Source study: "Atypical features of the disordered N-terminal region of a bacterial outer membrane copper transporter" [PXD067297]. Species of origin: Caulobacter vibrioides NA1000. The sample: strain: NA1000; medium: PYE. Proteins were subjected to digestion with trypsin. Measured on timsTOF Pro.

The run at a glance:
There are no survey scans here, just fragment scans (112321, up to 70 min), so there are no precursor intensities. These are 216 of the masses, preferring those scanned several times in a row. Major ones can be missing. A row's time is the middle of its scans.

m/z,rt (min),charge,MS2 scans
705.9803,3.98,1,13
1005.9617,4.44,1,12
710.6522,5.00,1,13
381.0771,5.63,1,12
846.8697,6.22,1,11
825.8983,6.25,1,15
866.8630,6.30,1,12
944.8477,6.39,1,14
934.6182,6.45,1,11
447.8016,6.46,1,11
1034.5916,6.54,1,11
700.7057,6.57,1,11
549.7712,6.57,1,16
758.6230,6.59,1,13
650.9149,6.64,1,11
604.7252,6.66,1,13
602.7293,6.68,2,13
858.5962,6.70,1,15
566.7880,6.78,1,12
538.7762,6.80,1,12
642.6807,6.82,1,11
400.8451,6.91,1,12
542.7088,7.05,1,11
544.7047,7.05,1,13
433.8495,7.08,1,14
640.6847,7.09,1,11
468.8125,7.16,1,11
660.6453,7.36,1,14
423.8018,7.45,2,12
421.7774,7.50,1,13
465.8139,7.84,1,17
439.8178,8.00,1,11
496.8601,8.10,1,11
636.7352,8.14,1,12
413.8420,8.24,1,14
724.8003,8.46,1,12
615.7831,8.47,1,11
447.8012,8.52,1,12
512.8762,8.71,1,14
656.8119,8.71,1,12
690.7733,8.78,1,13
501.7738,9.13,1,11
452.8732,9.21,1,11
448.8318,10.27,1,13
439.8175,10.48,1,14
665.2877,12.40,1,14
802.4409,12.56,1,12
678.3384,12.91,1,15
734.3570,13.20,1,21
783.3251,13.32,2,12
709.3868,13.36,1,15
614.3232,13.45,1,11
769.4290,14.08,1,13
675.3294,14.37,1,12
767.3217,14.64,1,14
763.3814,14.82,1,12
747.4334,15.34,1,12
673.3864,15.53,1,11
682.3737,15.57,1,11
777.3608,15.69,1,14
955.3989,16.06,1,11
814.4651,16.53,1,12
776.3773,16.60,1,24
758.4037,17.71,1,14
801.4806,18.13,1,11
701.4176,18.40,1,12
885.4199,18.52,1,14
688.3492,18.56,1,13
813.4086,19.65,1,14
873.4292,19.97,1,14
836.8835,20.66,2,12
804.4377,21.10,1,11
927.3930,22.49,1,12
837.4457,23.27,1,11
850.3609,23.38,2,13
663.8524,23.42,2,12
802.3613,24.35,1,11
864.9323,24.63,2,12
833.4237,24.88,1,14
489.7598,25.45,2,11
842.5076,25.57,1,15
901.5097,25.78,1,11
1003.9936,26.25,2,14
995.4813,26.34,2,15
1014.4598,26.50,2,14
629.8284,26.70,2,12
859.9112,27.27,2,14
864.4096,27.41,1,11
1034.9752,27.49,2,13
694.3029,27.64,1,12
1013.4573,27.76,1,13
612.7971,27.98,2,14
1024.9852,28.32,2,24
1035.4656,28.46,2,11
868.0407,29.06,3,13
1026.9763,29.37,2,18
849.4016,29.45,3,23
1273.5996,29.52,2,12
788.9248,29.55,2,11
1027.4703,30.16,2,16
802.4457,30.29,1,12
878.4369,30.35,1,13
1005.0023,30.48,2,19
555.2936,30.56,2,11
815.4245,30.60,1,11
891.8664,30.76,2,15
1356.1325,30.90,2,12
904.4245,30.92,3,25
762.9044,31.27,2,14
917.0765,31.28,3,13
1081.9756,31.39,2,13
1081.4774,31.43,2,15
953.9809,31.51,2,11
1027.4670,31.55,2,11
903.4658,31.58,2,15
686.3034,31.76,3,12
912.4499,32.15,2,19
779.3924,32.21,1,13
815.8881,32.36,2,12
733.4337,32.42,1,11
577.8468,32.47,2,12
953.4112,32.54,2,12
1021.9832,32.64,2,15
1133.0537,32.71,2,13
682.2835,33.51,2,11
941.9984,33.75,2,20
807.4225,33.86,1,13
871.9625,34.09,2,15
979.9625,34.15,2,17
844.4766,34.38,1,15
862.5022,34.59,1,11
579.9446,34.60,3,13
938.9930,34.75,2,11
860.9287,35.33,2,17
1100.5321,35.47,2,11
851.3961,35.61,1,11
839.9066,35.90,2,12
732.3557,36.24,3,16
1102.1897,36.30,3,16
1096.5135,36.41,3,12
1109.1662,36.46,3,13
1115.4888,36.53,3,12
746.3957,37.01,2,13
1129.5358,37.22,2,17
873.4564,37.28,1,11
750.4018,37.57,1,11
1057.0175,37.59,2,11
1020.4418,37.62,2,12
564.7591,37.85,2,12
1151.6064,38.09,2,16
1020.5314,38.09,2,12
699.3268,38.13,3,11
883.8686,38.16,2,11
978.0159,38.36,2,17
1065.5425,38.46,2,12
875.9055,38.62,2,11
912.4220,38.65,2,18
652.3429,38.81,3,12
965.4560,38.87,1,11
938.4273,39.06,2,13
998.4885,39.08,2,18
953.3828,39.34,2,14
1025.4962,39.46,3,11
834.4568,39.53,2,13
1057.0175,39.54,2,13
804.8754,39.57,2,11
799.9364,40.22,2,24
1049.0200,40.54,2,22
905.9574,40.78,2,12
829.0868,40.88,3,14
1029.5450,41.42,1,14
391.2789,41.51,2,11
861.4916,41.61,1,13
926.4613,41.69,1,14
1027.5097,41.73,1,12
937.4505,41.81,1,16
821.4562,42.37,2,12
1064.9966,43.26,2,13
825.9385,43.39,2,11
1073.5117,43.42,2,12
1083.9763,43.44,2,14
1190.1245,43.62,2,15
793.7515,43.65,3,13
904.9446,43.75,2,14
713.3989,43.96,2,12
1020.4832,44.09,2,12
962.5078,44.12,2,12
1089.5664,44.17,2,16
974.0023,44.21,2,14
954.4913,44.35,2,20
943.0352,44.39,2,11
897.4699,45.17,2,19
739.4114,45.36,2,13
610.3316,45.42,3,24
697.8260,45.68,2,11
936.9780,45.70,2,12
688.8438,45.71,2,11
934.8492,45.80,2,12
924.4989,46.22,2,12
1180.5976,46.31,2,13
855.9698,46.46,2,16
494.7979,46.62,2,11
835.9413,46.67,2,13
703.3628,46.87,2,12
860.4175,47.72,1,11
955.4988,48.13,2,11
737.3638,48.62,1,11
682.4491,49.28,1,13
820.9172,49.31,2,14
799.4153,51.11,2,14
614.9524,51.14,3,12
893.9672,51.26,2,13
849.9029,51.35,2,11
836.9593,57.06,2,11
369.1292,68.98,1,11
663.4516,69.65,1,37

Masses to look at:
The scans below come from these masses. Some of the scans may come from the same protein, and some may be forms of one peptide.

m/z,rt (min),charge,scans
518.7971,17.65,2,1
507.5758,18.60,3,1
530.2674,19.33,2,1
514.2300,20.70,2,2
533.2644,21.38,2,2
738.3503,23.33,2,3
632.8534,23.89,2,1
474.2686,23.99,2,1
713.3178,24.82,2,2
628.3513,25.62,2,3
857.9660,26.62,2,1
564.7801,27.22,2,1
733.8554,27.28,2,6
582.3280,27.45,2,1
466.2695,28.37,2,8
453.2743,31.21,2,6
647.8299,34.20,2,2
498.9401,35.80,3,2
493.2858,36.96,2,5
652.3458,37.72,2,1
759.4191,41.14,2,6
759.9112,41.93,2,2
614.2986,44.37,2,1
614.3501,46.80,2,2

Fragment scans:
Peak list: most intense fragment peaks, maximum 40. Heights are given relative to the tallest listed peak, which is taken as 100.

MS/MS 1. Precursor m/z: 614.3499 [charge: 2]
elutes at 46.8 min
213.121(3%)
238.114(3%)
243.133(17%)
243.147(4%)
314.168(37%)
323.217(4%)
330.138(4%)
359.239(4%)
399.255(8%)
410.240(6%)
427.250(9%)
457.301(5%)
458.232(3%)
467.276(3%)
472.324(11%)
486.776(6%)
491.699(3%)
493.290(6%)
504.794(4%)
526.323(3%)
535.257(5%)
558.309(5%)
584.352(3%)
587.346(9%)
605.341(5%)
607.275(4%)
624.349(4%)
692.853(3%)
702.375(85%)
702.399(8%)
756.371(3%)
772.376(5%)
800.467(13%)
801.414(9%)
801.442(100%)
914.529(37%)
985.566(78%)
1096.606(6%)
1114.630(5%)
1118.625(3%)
Assignments: 359.239: y3+, 472.324: y4+, 587.346: y5+, 702.375: y6+, 801.442: y7+, 914.529: y8+, 985.566: y9+, 493.290: y9++, 243.133: b2+, 314.168: b3+, 427.250: b4+, 526.323: b5+, 756.371: b7+, 1096.606: y10-H2O+, 605.341: prec-H2O++
Peptide matches:
#1 LEALVDDLIAR	99%

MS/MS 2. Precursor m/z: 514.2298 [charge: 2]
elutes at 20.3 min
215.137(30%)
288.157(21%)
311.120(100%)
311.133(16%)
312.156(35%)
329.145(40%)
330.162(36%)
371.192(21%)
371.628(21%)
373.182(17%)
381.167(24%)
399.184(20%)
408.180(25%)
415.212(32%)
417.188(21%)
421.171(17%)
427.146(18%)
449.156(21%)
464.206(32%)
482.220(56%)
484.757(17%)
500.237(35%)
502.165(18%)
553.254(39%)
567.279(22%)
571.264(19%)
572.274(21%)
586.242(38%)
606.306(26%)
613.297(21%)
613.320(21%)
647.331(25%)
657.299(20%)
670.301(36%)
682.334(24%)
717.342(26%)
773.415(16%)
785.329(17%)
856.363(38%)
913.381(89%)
Assignments: 311.120: y2+, 785.329: y7+, 330.162: b3+, 717.342: b7+, 421.171: y3-H2O+, 312.156: b3-H2O+, 399.184: b4-H2O+, 500.237: b5-H2O+, 571.264: b6-H2O+, 215.137: a2+, 288.157: internal-LSS
Peptide matches:
#1 ELSSTAQYE	55%
#2 anything else	45%

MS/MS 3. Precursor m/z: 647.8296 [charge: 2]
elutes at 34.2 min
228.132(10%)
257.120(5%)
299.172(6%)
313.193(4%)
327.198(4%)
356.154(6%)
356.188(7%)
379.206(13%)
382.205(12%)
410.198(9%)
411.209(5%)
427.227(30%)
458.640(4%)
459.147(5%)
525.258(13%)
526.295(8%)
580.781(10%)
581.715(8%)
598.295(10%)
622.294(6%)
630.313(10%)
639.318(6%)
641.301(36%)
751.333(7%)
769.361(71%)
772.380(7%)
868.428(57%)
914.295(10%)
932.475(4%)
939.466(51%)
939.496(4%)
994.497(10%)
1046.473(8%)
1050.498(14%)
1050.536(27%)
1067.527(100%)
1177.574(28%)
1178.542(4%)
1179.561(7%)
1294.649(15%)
Assignments: 379.206: y3+, 641.301: y5+, 769.361: y6+, 868.428: y7+, 939.466: y8+, 1067.527: y9+, 598.295: y10++, 228.132: b2+, 356.188: b3+, 427.227: b4+, 526.295: b5+, 1050.498: y9-NH3+, 525.258: y9-H2O++, 1177.574: y10-H2O+, 1178.542: y10-NH3+, 410.198: b4-NH3+, 1046.473: b9-NH3+, 639.318: prec-NH3++, 1294.649: prec+, 299.172: internal-QAV
Peptide matches:
#1 VQQAVQDFFGR	99%

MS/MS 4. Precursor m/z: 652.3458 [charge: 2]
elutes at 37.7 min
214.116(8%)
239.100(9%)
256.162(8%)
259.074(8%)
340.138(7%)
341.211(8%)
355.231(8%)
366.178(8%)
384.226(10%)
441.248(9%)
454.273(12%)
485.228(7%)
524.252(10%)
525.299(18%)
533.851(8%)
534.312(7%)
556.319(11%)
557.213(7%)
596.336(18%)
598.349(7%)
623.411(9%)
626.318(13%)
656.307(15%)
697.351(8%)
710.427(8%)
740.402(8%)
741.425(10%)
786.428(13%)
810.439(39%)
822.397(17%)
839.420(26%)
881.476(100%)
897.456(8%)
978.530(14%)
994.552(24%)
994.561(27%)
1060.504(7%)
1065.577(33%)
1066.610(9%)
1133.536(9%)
Assignments: 810.439: b8+, 881.476: b9+, 994.561: b10+, 1060.504: y11-NH3+
Peptide matches:
#1 IINEPTAAALAYG	75%
#2 anything else	25%

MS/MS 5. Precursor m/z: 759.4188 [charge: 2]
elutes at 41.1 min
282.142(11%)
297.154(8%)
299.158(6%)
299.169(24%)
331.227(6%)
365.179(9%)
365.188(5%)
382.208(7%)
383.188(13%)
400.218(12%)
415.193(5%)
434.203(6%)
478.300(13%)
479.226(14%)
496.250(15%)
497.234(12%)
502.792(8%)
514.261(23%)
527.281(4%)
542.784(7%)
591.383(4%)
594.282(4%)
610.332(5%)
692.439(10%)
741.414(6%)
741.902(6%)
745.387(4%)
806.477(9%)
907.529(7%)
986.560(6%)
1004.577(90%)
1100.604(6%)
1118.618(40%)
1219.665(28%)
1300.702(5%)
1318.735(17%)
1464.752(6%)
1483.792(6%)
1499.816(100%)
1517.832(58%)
Assignments: 331.227: y3+, 478.300: y4+, 591.383: y5+, 692.439: y6+, 806.477: y7+, 907.529: y8+, 1004.577: y9+, 502.792: y9++, 1118.618: y10+, 1219.665: y11+, 610.332: y11++, 1318.735: y12+, 299.169: b3+, 400.218: b4+, 514.261: b5+, 986.560: y9-H2O+, 1100.604: y10-H2O+, 1300.702: y12-H2O+, 282.142: b3-NH3+, 382.208: b4-H2O+, 383.188: b4-NH3+, 496.250: b5-H2O+, 497.234: b5-NH3+, 594.282: b6-NH3+, 1517.832: prec+, 527.281: internal-PTNTL
Peptide matches:
#1 QAVTNPTNTLFAIK	99%

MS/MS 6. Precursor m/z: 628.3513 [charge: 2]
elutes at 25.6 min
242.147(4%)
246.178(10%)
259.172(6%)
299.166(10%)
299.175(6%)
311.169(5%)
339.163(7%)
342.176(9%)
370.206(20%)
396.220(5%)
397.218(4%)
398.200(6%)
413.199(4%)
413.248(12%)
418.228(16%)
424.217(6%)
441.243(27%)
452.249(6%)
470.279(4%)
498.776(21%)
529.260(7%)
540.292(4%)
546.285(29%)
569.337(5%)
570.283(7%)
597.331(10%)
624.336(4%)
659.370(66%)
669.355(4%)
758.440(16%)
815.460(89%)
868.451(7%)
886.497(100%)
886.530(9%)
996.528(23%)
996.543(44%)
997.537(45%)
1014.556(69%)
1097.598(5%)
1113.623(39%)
Assignments: 246.178: y2+, 418.228: y4+, 546.285: y5+, 659.370: y6+, 758.440: y7+, 815.460: y8+, 886.497: y9+, 1014.556: y10+, 1113.623: y11+, 242.147: b3+, 370.206: b4+, 441.243: b5+, 597.331: b7+, 529.260: y5-NH3+, 996.543: y10-H2O+, 997.537: y10-NH3+, 498.776: y10-H2O++, 424.217: b5-NH3+, 413.248: a5+, 569.337: a7+
Peptide matches:
#1 AAVQAGVLQGDVK	99%

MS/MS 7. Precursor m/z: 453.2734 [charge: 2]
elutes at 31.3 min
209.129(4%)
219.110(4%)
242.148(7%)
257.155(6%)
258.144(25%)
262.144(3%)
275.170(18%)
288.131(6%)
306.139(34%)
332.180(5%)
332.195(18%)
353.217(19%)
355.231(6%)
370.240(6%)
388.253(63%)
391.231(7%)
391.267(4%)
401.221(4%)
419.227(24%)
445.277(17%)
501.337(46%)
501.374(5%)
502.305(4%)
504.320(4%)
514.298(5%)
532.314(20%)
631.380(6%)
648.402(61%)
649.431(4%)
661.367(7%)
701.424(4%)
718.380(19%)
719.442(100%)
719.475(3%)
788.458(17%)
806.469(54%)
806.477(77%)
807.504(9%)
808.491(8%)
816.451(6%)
Assignments: 275.170: y2+, 388.253: y3+, 501.337: y4+, 648.402: y5+, 719.442: y6+, 806.477: y7+, 258.144: b3+, 631.380: b6+, 370.240: y3-H2O+, 788.458: y7-H2O+, 219.110: internal-AF, 242.148: internal-LQ, 332.195: internal-AFI, 355.231: internal-ILQ, 419.227: internal-SAFI, 445.277: internal-AFIL
Peptide matches:
#1 VSAFILQK	99%

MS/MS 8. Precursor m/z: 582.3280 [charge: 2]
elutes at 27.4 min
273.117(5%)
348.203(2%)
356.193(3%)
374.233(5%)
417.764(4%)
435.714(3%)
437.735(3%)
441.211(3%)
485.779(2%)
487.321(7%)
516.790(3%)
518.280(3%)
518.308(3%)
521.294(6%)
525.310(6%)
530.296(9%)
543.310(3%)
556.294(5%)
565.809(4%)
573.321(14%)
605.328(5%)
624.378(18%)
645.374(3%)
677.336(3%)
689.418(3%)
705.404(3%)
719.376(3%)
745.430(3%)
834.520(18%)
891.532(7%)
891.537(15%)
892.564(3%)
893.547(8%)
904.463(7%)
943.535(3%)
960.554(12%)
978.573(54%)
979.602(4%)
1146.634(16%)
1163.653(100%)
Assignments: 374.233: y3+, 487.321: y4+, 624.378: y5+, 834.520: y7+, 417.764: y7++, 891.537: y8+, 978.573: y9+, 525.310: y10++, 273.117: b3+, 677.336: b7+, 904.463: b9+, 960.554: y9-H2O+, 516.790: y10-NH3++, 573.321: prec-H2O++, 1163.653: prec+, 348.203: internal-PLH
Peptide matches:
#1 NASGPLHLNIK	99%

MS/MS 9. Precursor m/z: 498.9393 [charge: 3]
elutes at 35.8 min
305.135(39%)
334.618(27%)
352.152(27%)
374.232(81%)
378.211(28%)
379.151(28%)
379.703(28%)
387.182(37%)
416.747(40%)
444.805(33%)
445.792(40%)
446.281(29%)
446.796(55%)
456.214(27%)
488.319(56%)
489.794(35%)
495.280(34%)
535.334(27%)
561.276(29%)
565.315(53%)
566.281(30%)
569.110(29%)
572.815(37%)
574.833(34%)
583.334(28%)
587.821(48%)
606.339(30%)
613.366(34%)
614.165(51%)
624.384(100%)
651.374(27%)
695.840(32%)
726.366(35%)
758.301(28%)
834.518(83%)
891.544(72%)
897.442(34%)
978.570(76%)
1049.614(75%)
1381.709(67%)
Relative to scan 8, this peptide measures about 331.15 Da heavier. The peaks in common include that scan's y5+, y7+, y8+ and y9+.
Assignments: 624.384: y5+, 834.518: y7+, 891.544: y8+, 446.281: y8++, 978.570: y9+, 489.794: y9++, 1049.614: y10+, 1381.709: y13+
Peptide matches:
#1 ISMNASGPLHLNIK	90%

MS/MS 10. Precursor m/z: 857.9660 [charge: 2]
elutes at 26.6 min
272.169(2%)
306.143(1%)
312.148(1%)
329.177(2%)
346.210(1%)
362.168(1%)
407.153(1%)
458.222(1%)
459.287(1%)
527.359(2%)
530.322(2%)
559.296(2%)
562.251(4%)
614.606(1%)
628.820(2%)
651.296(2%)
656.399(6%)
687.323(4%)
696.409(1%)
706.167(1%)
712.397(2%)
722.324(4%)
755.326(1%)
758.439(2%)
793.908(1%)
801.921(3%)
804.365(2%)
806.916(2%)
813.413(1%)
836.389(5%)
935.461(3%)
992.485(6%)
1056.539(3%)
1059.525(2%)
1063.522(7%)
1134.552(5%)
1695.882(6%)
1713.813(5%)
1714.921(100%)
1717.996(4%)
Assignments: 346.210: y3+, 459.287: y4+, 530.322: y5+, 758.439: y7+, 1059.525: y10+, 527.359: b5+, 656.399: b6+, 1056.539: b10+, 628.820: b12++, 329.177: y3-NH3+, 1714.921: prec+
Peptide matches:
#1 LKTALEGEDVEAIQAK	90%

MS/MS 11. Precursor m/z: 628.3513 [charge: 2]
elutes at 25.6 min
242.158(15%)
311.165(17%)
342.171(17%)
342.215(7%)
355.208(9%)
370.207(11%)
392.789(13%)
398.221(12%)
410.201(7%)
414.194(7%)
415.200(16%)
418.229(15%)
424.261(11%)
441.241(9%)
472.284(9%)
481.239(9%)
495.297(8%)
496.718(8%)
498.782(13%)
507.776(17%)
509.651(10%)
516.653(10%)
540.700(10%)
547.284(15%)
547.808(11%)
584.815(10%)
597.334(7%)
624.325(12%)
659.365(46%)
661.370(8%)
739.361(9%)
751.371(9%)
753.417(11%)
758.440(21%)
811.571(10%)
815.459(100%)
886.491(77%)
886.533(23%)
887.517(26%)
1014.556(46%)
Same precursor as scan 6 and at about the same time. Recurring here: that scan's b5+, b7+, y4+, y6+, y7+, y8+, y9+ and y10+.
Assignments: 418.229: y4+, 659.365: y6+, 758.440: y7+, 815.459: y8+, 886.491: y9+, 1014.556: y10+, 507.776: y10++, 370.207: b4+, 441.241: b5+, 597.334: b7+, 498.782: y10-H2O++, 481.239: b6-NH3+, 342.215: a4+, 414.194: internal-LQGD
Peptide matches:
#1 AAVQAGVLQGDVK	99%

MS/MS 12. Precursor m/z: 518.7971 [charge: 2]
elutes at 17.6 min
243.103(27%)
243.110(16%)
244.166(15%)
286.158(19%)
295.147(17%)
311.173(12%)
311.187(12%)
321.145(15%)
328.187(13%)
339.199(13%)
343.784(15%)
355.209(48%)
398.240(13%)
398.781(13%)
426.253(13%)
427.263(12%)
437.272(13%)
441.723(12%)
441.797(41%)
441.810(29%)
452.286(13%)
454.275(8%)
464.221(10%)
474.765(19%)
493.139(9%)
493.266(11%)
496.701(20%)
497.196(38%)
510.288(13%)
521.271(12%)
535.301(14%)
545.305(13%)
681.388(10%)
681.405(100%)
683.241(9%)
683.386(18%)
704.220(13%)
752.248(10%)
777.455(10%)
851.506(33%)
Assignments: 355.209: y3+, 454.275: y4+, 681.405: y6+, 851.506: y8+, 426.253: y8++, 243.110: b3+, 777.455: y7-NH3+, 474.765: y9-NH3++, 510.288: prec-NH3++, 398.240: internal-GIVQ
Peptide matches:
#1 ANGIVQVHAK	98%

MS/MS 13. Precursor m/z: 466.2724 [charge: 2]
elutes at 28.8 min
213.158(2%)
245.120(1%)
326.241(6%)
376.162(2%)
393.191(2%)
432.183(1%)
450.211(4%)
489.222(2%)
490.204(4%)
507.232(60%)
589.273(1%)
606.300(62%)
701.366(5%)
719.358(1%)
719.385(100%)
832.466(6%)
Assignments: 393.191: y3+, 450.211: y4+, 507.232: y5+, 606.300: y6+, 719.385: y7+, 832.466: y8+, 213.158: b2+, 326.241: b3+, 245.120: y2-NH3+, 376.162: y3-NH3+, 489.222: y5-H2O+, 490.204: y5-NH3+, 589.273: y6-NH3+, 701.366: y7-H2O+
Peptide matches:
#1 VILVGGMSR	99%

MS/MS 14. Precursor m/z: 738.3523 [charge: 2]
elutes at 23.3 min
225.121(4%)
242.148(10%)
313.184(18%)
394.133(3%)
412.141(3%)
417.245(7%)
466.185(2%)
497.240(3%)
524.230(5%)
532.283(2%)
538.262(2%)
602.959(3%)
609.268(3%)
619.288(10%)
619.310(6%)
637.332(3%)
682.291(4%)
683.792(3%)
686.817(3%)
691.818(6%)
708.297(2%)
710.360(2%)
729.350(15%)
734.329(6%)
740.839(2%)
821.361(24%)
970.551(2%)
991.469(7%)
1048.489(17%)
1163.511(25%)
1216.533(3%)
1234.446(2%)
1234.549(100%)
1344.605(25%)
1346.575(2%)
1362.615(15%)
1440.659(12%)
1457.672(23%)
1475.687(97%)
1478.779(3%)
Assignments: 417.245: y3+, 619.310: y5+, 734.329: y6+, 821.361: y7+, 991.469: y9+, 1048.489: y10+, 1163.511: y11+, 1234.549: y12+, 1362.615: y13+, 242.148: b2+, 313.184: b3+, 1216.533: y12-H2O+, 609.268: y12-NH3++, 1344.605: y13-H2O+, 225.121: b2-NH3+, 637.332: b7-H2O+, 729.350: prec-H2O++, 1475.687: prec+
Peptide matches:
#1 IQAN(deam)GGLSDSDIER	99%

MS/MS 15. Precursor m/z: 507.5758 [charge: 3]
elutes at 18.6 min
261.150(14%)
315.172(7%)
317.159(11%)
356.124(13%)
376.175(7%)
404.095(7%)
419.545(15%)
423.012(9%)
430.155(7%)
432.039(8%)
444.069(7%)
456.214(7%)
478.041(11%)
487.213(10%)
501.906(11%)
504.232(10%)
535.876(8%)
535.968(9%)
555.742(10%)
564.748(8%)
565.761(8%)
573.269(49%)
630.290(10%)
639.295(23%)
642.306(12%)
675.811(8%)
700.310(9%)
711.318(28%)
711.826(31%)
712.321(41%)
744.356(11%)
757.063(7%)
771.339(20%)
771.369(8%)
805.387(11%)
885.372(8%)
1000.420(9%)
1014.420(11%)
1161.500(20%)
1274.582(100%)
Assignments: 261.150: y2+, 376.175: y3+, 504.232: y4+, 1274.582: y11+, 711.318: y12++, 573.269: b10++, 487.213: y4-NH3+, 564.748: y10-NH3++, 501.906: prec-NH3+++, 711.826: y12++ 13C, 712.321: y12++ 13C2
Peptide matches:
#1 VFQ(deam)GERPMAQDNK	75%
#2 anything else	25%

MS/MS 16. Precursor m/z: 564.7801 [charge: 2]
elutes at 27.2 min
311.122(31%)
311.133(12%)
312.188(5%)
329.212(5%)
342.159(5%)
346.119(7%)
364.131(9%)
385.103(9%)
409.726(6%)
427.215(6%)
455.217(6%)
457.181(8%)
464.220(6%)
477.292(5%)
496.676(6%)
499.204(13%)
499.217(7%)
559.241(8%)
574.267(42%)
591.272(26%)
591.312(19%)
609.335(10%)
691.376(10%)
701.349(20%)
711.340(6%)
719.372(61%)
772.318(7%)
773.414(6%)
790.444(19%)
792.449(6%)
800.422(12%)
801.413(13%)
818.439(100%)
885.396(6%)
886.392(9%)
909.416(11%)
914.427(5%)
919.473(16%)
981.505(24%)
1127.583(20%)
Assignments: 311.122: y2+, 329.212: b3+, 591.312: b5+, 719.372: b6+, 818.439: b7+, 409.726: b7++, 981.505: b8+, 312.188: b3-NH3+, 701.349: b6-H2O+, 800.422: b7-H2O+, 801.413: b7-NH3+, 691.376: a6+, 790.444: a7+
Peptide matches:
#1 KVTFDQVYE	98%

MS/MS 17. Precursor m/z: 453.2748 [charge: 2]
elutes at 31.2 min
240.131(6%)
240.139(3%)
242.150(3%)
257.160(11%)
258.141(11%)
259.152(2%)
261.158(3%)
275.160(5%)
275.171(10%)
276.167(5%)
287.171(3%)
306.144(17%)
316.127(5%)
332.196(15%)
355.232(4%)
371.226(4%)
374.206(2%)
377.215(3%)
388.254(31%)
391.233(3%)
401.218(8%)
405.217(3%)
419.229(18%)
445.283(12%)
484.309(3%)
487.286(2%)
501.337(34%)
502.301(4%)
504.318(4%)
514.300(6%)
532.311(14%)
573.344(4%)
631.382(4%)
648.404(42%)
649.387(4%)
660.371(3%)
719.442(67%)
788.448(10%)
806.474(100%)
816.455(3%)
Same precursor as scan 7 and at about the same time. Recurring here: that scan's b3+, b6+, y2+, y3+, y4+, y5+, y6+ and y7+.
Assignments: 275.171: y2+, 388.254: y3+, 501.337: y4+, 648.404: y5+, 719.442: y6+, 806.474: y7+, 258.141: b3+, 405.217: b4+, 631.382: b6+, 257.160: y2-H2O+, 371.226: y3-NH3+, 484.309: y4-NH3+, 240.131: b3-H2O+, 377.215: a4+, 242.150: internal-LQ, 261.158: internal-FI, 306.144: internal-SAF, 332.196: internal-AFI, 355.232: internal-ILQ, 419.229: internal-SAFI, 445.283: internal-AFIL, 502.301: internal-FILQ
Peptide matches:
#1 VSAFILQK	99%

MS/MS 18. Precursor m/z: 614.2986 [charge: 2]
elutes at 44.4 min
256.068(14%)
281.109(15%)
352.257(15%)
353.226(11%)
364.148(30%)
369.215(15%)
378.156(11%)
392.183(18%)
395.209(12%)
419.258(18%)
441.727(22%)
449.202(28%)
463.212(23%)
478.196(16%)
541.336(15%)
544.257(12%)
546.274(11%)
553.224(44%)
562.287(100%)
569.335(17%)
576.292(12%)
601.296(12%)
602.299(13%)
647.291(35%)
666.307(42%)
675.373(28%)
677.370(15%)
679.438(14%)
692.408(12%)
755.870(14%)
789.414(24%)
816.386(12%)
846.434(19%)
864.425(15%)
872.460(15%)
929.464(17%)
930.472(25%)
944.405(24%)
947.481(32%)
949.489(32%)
Assignments: 281.109: y2+, 553.224: y6+, 666.307: y7+, 944.405: y9+, 562.287: b5+, 675.373: b6+, 789.414: b8+, 846.434: b9+, 947.481: b10+, 364.148: y3-H2O+, 478.196: y5-H2O+, 929.464: b10-H2O+, 392.183: internal-YDL, 449.202: internal-AVYD
Peptide matches:
#1 IAVYDLGGGTFD	99%

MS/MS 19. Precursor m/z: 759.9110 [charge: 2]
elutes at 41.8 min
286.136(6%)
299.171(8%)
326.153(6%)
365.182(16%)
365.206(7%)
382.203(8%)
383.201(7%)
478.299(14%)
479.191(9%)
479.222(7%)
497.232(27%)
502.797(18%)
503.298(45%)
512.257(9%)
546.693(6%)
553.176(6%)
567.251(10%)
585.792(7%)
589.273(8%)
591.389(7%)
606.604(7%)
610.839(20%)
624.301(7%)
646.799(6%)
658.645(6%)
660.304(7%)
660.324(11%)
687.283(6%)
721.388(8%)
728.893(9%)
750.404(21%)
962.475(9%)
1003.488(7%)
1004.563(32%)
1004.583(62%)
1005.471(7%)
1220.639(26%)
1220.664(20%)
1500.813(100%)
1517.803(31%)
Relative to scan 5, this peptide measures about 0.98 Da heavier. The peaks in common include scan 5's b3+, y4+, y5+, y9+ and y9++. Moved by the same mass, divided by the ion's charge: scan 5's y11+ to 1220.664, y11++ to 610.839.
Assignments: 478.299: y4+, 591.389: y5+, 1004.583: y9+, 502.797: y9++, 1220.664: y11+, 610.839: y11++, 299.171: b3+, 382.203: b4-H2O+, 383.201: b4-NH3+, 497.232: b5-H2O+
Peptide matches:
#1 QAVTN(deam)PTNTLFAIK	75%
#2 anything else	25%

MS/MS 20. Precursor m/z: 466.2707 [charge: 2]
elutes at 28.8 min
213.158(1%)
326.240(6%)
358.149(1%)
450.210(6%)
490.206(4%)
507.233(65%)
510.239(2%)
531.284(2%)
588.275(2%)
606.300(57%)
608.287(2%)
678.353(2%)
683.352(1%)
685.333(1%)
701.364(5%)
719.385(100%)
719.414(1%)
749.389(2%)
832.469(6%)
Same precursor as scan 13 and at about the same time. Shared peaks include that scan's b2+, b3+, y4+, y5+, y6+, y7+ and y8+.
Assignments: 450.210: y4+, 507.233: y5+, 606.300: y6+, 719.385: y7+, 832.469: y8+, 213.158: b2+, 326.240: b3+, 490.206: y5-NH3+
Peptide matches:
#1 VILVGGMSR	99%

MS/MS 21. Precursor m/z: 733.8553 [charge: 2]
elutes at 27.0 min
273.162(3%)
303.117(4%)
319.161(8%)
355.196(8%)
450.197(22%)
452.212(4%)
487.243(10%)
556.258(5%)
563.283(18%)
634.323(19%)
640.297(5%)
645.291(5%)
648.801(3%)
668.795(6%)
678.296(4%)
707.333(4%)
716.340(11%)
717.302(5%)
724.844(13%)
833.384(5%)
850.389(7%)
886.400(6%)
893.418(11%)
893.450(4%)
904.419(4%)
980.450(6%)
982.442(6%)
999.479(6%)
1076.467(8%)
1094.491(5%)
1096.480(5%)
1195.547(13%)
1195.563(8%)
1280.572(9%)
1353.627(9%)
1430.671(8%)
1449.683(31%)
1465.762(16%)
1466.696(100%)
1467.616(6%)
Assignments: 319.161: y3+, 450.197: y4+, 563.283: y5+, 634.323: y6+, 893.418: y8+, 980.450: y9+, 1094.491: y10+, 1195.547: y11+, 648.801: y12++, 1353.627: y13+, 487.243: b5+, 833.384: b8+, 904.419: b9+, 1076.467: y10-H2O+, 640.297: y12-NH3++, 668.795: y13-NH3++, 355.196: b4-H2O+, 886.400: b9-H2O+, 999.479: b10-H2O+, 724.844: prec-H2O++, 1466.696: prec+
Peptide matches:
#1 LGTTNSC(cam)VAIMDGK	99%

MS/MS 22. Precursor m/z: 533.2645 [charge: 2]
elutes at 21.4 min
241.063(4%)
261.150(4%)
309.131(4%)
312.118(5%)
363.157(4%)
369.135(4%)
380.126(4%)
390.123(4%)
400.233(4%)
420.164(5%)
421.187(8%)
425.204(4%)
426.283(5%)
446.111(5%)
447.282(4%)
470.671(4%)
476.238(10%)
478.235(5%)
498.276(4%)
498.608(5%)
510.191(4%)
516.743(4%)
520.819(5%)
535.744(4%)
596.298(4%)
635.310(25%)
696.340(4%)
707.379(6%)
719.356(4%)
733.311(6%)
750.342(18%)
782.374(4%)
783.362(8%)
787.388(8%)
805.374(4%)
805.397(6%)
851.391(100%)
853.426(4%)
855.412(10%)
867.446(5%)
Assignments: 421.187: y3+, 635.310: y5+, 750.342: y6+, 851.391: y7+, 733.311: y6-NH3+
Peptide matches:
#1 TITDTLNC(cam)K	99%

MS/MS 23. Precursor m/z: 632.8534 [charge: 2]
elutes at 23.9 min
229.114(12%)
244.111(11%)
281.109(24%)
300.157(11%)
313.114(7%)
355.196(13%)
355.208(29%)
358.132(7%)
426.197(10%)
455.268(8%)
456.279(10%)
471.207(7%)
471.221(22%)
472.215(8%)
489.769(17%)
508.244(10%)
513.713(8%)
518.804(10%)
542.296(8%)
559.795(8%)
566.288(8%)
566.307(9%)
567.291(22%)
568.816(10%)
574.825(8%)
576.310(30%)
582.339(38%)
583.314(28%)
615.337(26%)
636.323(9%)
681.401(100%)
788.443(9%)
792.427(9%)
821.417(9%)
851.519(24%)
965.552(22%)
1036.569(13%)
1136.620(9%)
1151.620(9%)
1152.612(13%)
Compared with scan 12, this peptide measures about 228.11 Da heavier. Recurring here: scan 12's y3+, y6+ and y8+. Shifted by that mass: scan 12's b3+ to 471.221 (b5+ here).
Assignments: 355.208: y3+, 582.339: y5+, 681.401: y6+, 851.519: y8+, 965.552: y9+, 518.804: y10++, 1151.620: y11+, 576.310: y11++, 300.157: b3+, 471.221: b5+, 559.795: b11++, 566.288: b6-H2O+
Peptide matches:
#1 IDANGIVQVHAK	99%

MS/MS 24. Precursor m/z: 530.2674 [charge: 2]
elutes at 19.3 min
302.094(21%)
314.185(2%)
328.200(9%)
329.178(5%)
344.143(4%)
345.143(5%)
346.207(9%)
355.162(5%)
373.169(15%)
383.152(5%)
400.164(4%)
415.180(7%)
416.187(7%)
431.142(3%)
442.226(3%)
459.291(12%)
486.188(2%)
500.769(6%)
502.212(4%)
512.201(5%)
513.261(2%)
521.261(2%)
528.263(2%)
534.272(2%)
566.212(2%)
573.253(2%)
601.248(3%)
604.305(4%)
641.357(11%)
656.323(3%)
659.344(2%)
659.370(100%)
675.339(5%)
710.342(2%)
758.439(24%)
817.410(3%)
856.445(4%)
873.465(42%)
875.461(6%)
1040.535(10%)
Relative to scan 10, the neutral mass is about 655.40 Da lighter. Shared peaks include scan 10's y3+, y4+ and y7+.
Assignments: 346.207: y3+, 459.291: y4+, 659.370: y6+, 758.439: y7+, 873.465: y8+, 302.094: b3+, 601.248: b6+, 328.200: y3-H2O+, 329.178: y3-NH3+, 641.357: y6-H2O+, 856.445: y8-NH3+, 383.152: b4-H2O+, 512.201: b5-H2O+, 573.253: a6+, 521.261: prec-H2O++, 344.143: internal-EDV, 415.180: internal-DVEA, 442.226: internal-EAIQ
Peptide matches:
#1 GEDVEAIQAK	99%

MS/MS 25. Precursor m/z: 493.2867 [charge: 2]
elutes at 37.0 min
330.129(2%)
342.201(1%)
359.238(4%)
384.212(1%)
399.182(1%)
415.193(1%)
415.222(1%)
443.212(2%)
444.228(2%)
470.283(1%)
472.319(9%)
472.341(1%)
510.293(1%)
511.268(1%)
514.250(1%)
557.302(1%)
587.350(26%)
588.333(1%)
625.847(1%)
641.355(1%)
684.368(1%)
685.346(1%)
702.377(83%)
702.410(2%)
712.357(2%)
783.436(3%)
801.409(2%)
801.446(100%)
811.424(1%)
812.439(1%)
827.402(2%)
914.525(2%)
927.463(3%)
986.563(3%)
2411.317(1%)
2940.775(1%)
Against scan 1, the neutral mass is about 242.13 Da lighter. Shared peaks include that scan's y3+, y4+, y5+, y6+, y7+ and y8+. Shifted by that mass: that scan's b7+ to 514.250 (b5+ here).
Assignments: 359.238: y3+, 472.319: y4+, 587.350: y5+, 702.377: y6+, 801.446: y7+, 914.525: y8+, 514.250: b5+, 684.368: y6-H2O+, 685.346: y6-NH3+, 783.436: y7-H2O+, 330.129: internal-VDD, 342.201: internal-DLI, 443.212: internal-LVDD
Peptide matches:
#1 ALVDDLIAR	99%

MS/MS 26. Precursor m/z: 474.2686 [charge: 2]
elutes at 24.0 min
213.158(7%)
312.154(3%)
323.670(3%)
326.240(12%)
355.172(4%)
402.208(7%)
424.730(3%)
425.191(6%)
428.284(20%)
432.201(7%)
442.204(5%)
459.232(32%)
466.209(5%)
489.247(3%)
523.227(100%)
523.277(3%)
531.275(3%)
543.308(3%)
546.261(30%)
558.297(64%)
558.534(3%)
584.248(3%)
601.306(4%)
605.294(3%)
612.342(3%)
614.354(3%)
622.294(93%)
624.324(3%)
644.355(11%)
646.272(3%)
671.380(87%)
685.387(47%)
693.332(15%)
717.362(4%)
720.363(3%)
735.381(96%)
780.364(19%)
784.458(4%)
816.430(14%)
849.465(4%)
Relative to scan 13, the neutral mass is about 15.99 Da heavier. The peaks in common include scan 13's b2+ and b3+. Moved by the same mass: scan 13's y4+ to 466.209, y5+ to 523.227, y6+ to 622.294, y7+ to 735.381.
Assignments: 466.209: y4+, 523.227: y5+, 622.294: y6+, 735.381: y7+, 424.730: y8++, 213.158: b2+, 326.240: b3+, 402.208: y4-CH4SO+, 558.297: y6-CH4SO+, 671.380: y7-CH4SO+, 717.362: y7-H2O+, 784.458: y8-CH4SO+
Peptide matches:
#1 VILVGGM(ox)SR	99%

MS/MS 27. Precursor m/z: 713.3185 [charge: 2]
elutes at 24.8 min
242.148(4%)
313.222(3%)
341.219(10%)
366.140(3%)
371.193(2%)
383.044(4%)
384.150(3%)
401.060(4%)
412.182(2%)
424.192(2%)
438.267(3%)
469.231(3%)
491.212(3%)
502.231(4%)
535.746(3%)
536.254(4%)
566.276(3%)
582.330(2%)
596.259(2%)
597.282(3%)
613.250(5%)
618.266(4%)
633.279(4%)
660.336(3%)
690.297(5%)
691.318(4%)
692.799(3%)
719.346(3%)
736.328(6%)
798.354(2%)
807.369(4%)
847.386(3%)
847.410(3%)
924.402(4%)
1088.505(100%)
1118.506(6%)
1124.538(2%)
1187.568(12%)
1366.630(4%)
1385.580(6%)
Assignments: 491.212: y5+, 690.297: y7+, 924.402: y9+, 371.193: b4+, 502.231: b5+, 736.328: b7+, 807.369: b8+
Peptide matches:
#1 LGEAMYAAQQGSAE	85%
#2 anything else	15%

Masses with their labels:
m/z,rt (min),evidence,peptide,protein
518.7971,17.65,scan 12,ANGIVQVHAK,dnaK
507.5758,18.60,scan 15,VFQ(deam)GERPMAQDNK (uncertain),"dnaK, if the peptide is right"
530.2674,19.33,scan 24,GEDVEAIQAK,dnaK
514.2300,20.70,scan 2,ELSSTAQYE (uncertain),"dnaK, if the peptide is right"
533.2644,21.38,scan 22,TITDTLNC(cam)K,Methionine synthase (A0A0H3CBH9)
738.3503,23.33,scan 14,IQAN(deam)GGLSDSDIER,dnaK
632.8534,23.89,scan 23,IDANGIVQVHAK,dnaK
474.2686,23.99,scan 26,VILVGGM(ox)SR,dnaK
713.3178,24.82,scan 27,LGEAMYAAQQGSAE,dnaK
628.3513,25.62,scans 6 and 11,AAVQAGVLQGDVK,dnaK
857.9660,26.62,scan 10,LKTALEGEDVEAIQAK,dnaK
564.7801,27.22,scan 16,KVTFDQVYE,Methionine synthase (A0A0H3CBH9)
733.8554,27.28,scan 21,LGTTNSC(cam)VAIMDGK,dnaK
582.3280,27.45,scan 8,NASGPLHLNIK,dnaK
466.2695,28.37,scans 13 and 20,VILVGGMSR,dnaK
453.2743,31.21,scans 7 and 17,VSAFILQK,dnaK
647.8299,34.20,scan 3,VQQAVQDFFGR,dnaK
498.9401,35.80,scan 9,ISMNASGPLHLNIK,dnaK
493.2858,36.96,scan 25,ALVDDLIAR,dnaK
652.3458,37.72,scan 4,IINEPTAAALAYG (uncertain),"dnaK, if the peptide is right"
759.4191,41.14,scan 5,QAVTNPTNTLFAIK,dnaK
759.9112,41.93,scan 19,QAVTN(deam)PTNTLFAIK (uncertain),"dnaK, if the peptide is right"
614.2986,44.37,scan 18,IAVYDLGGGTFD,dnaK
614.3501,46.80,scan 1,LEALVDDLIAR,dnaK

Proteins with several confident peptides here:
- Scans 1, 3, 5, 6, 7, 8, 9, 10, 11, 12, 13, 14, 17, 18, 20, 21, 23, 24, 25, 26 and 27: 17 peptides of Chaperone protein DnaK (dnaK, P20442). These scans cover residues 9-22, 57-70, 115-122, 189-200, 281-294, 300-310, 332-340, 344-354, 370-382, 473-484, 496-509, 567-582 and 593-606 of its 631 residues. Scans 2, 4, 15 and 19 may belong here too.
- Scans 16 and 22: 2 peptides of Methionine synthase (CCNA_02222, A0A0H3CBH9). These scans cover residues 160-168 and 189-197 of its 358 residues.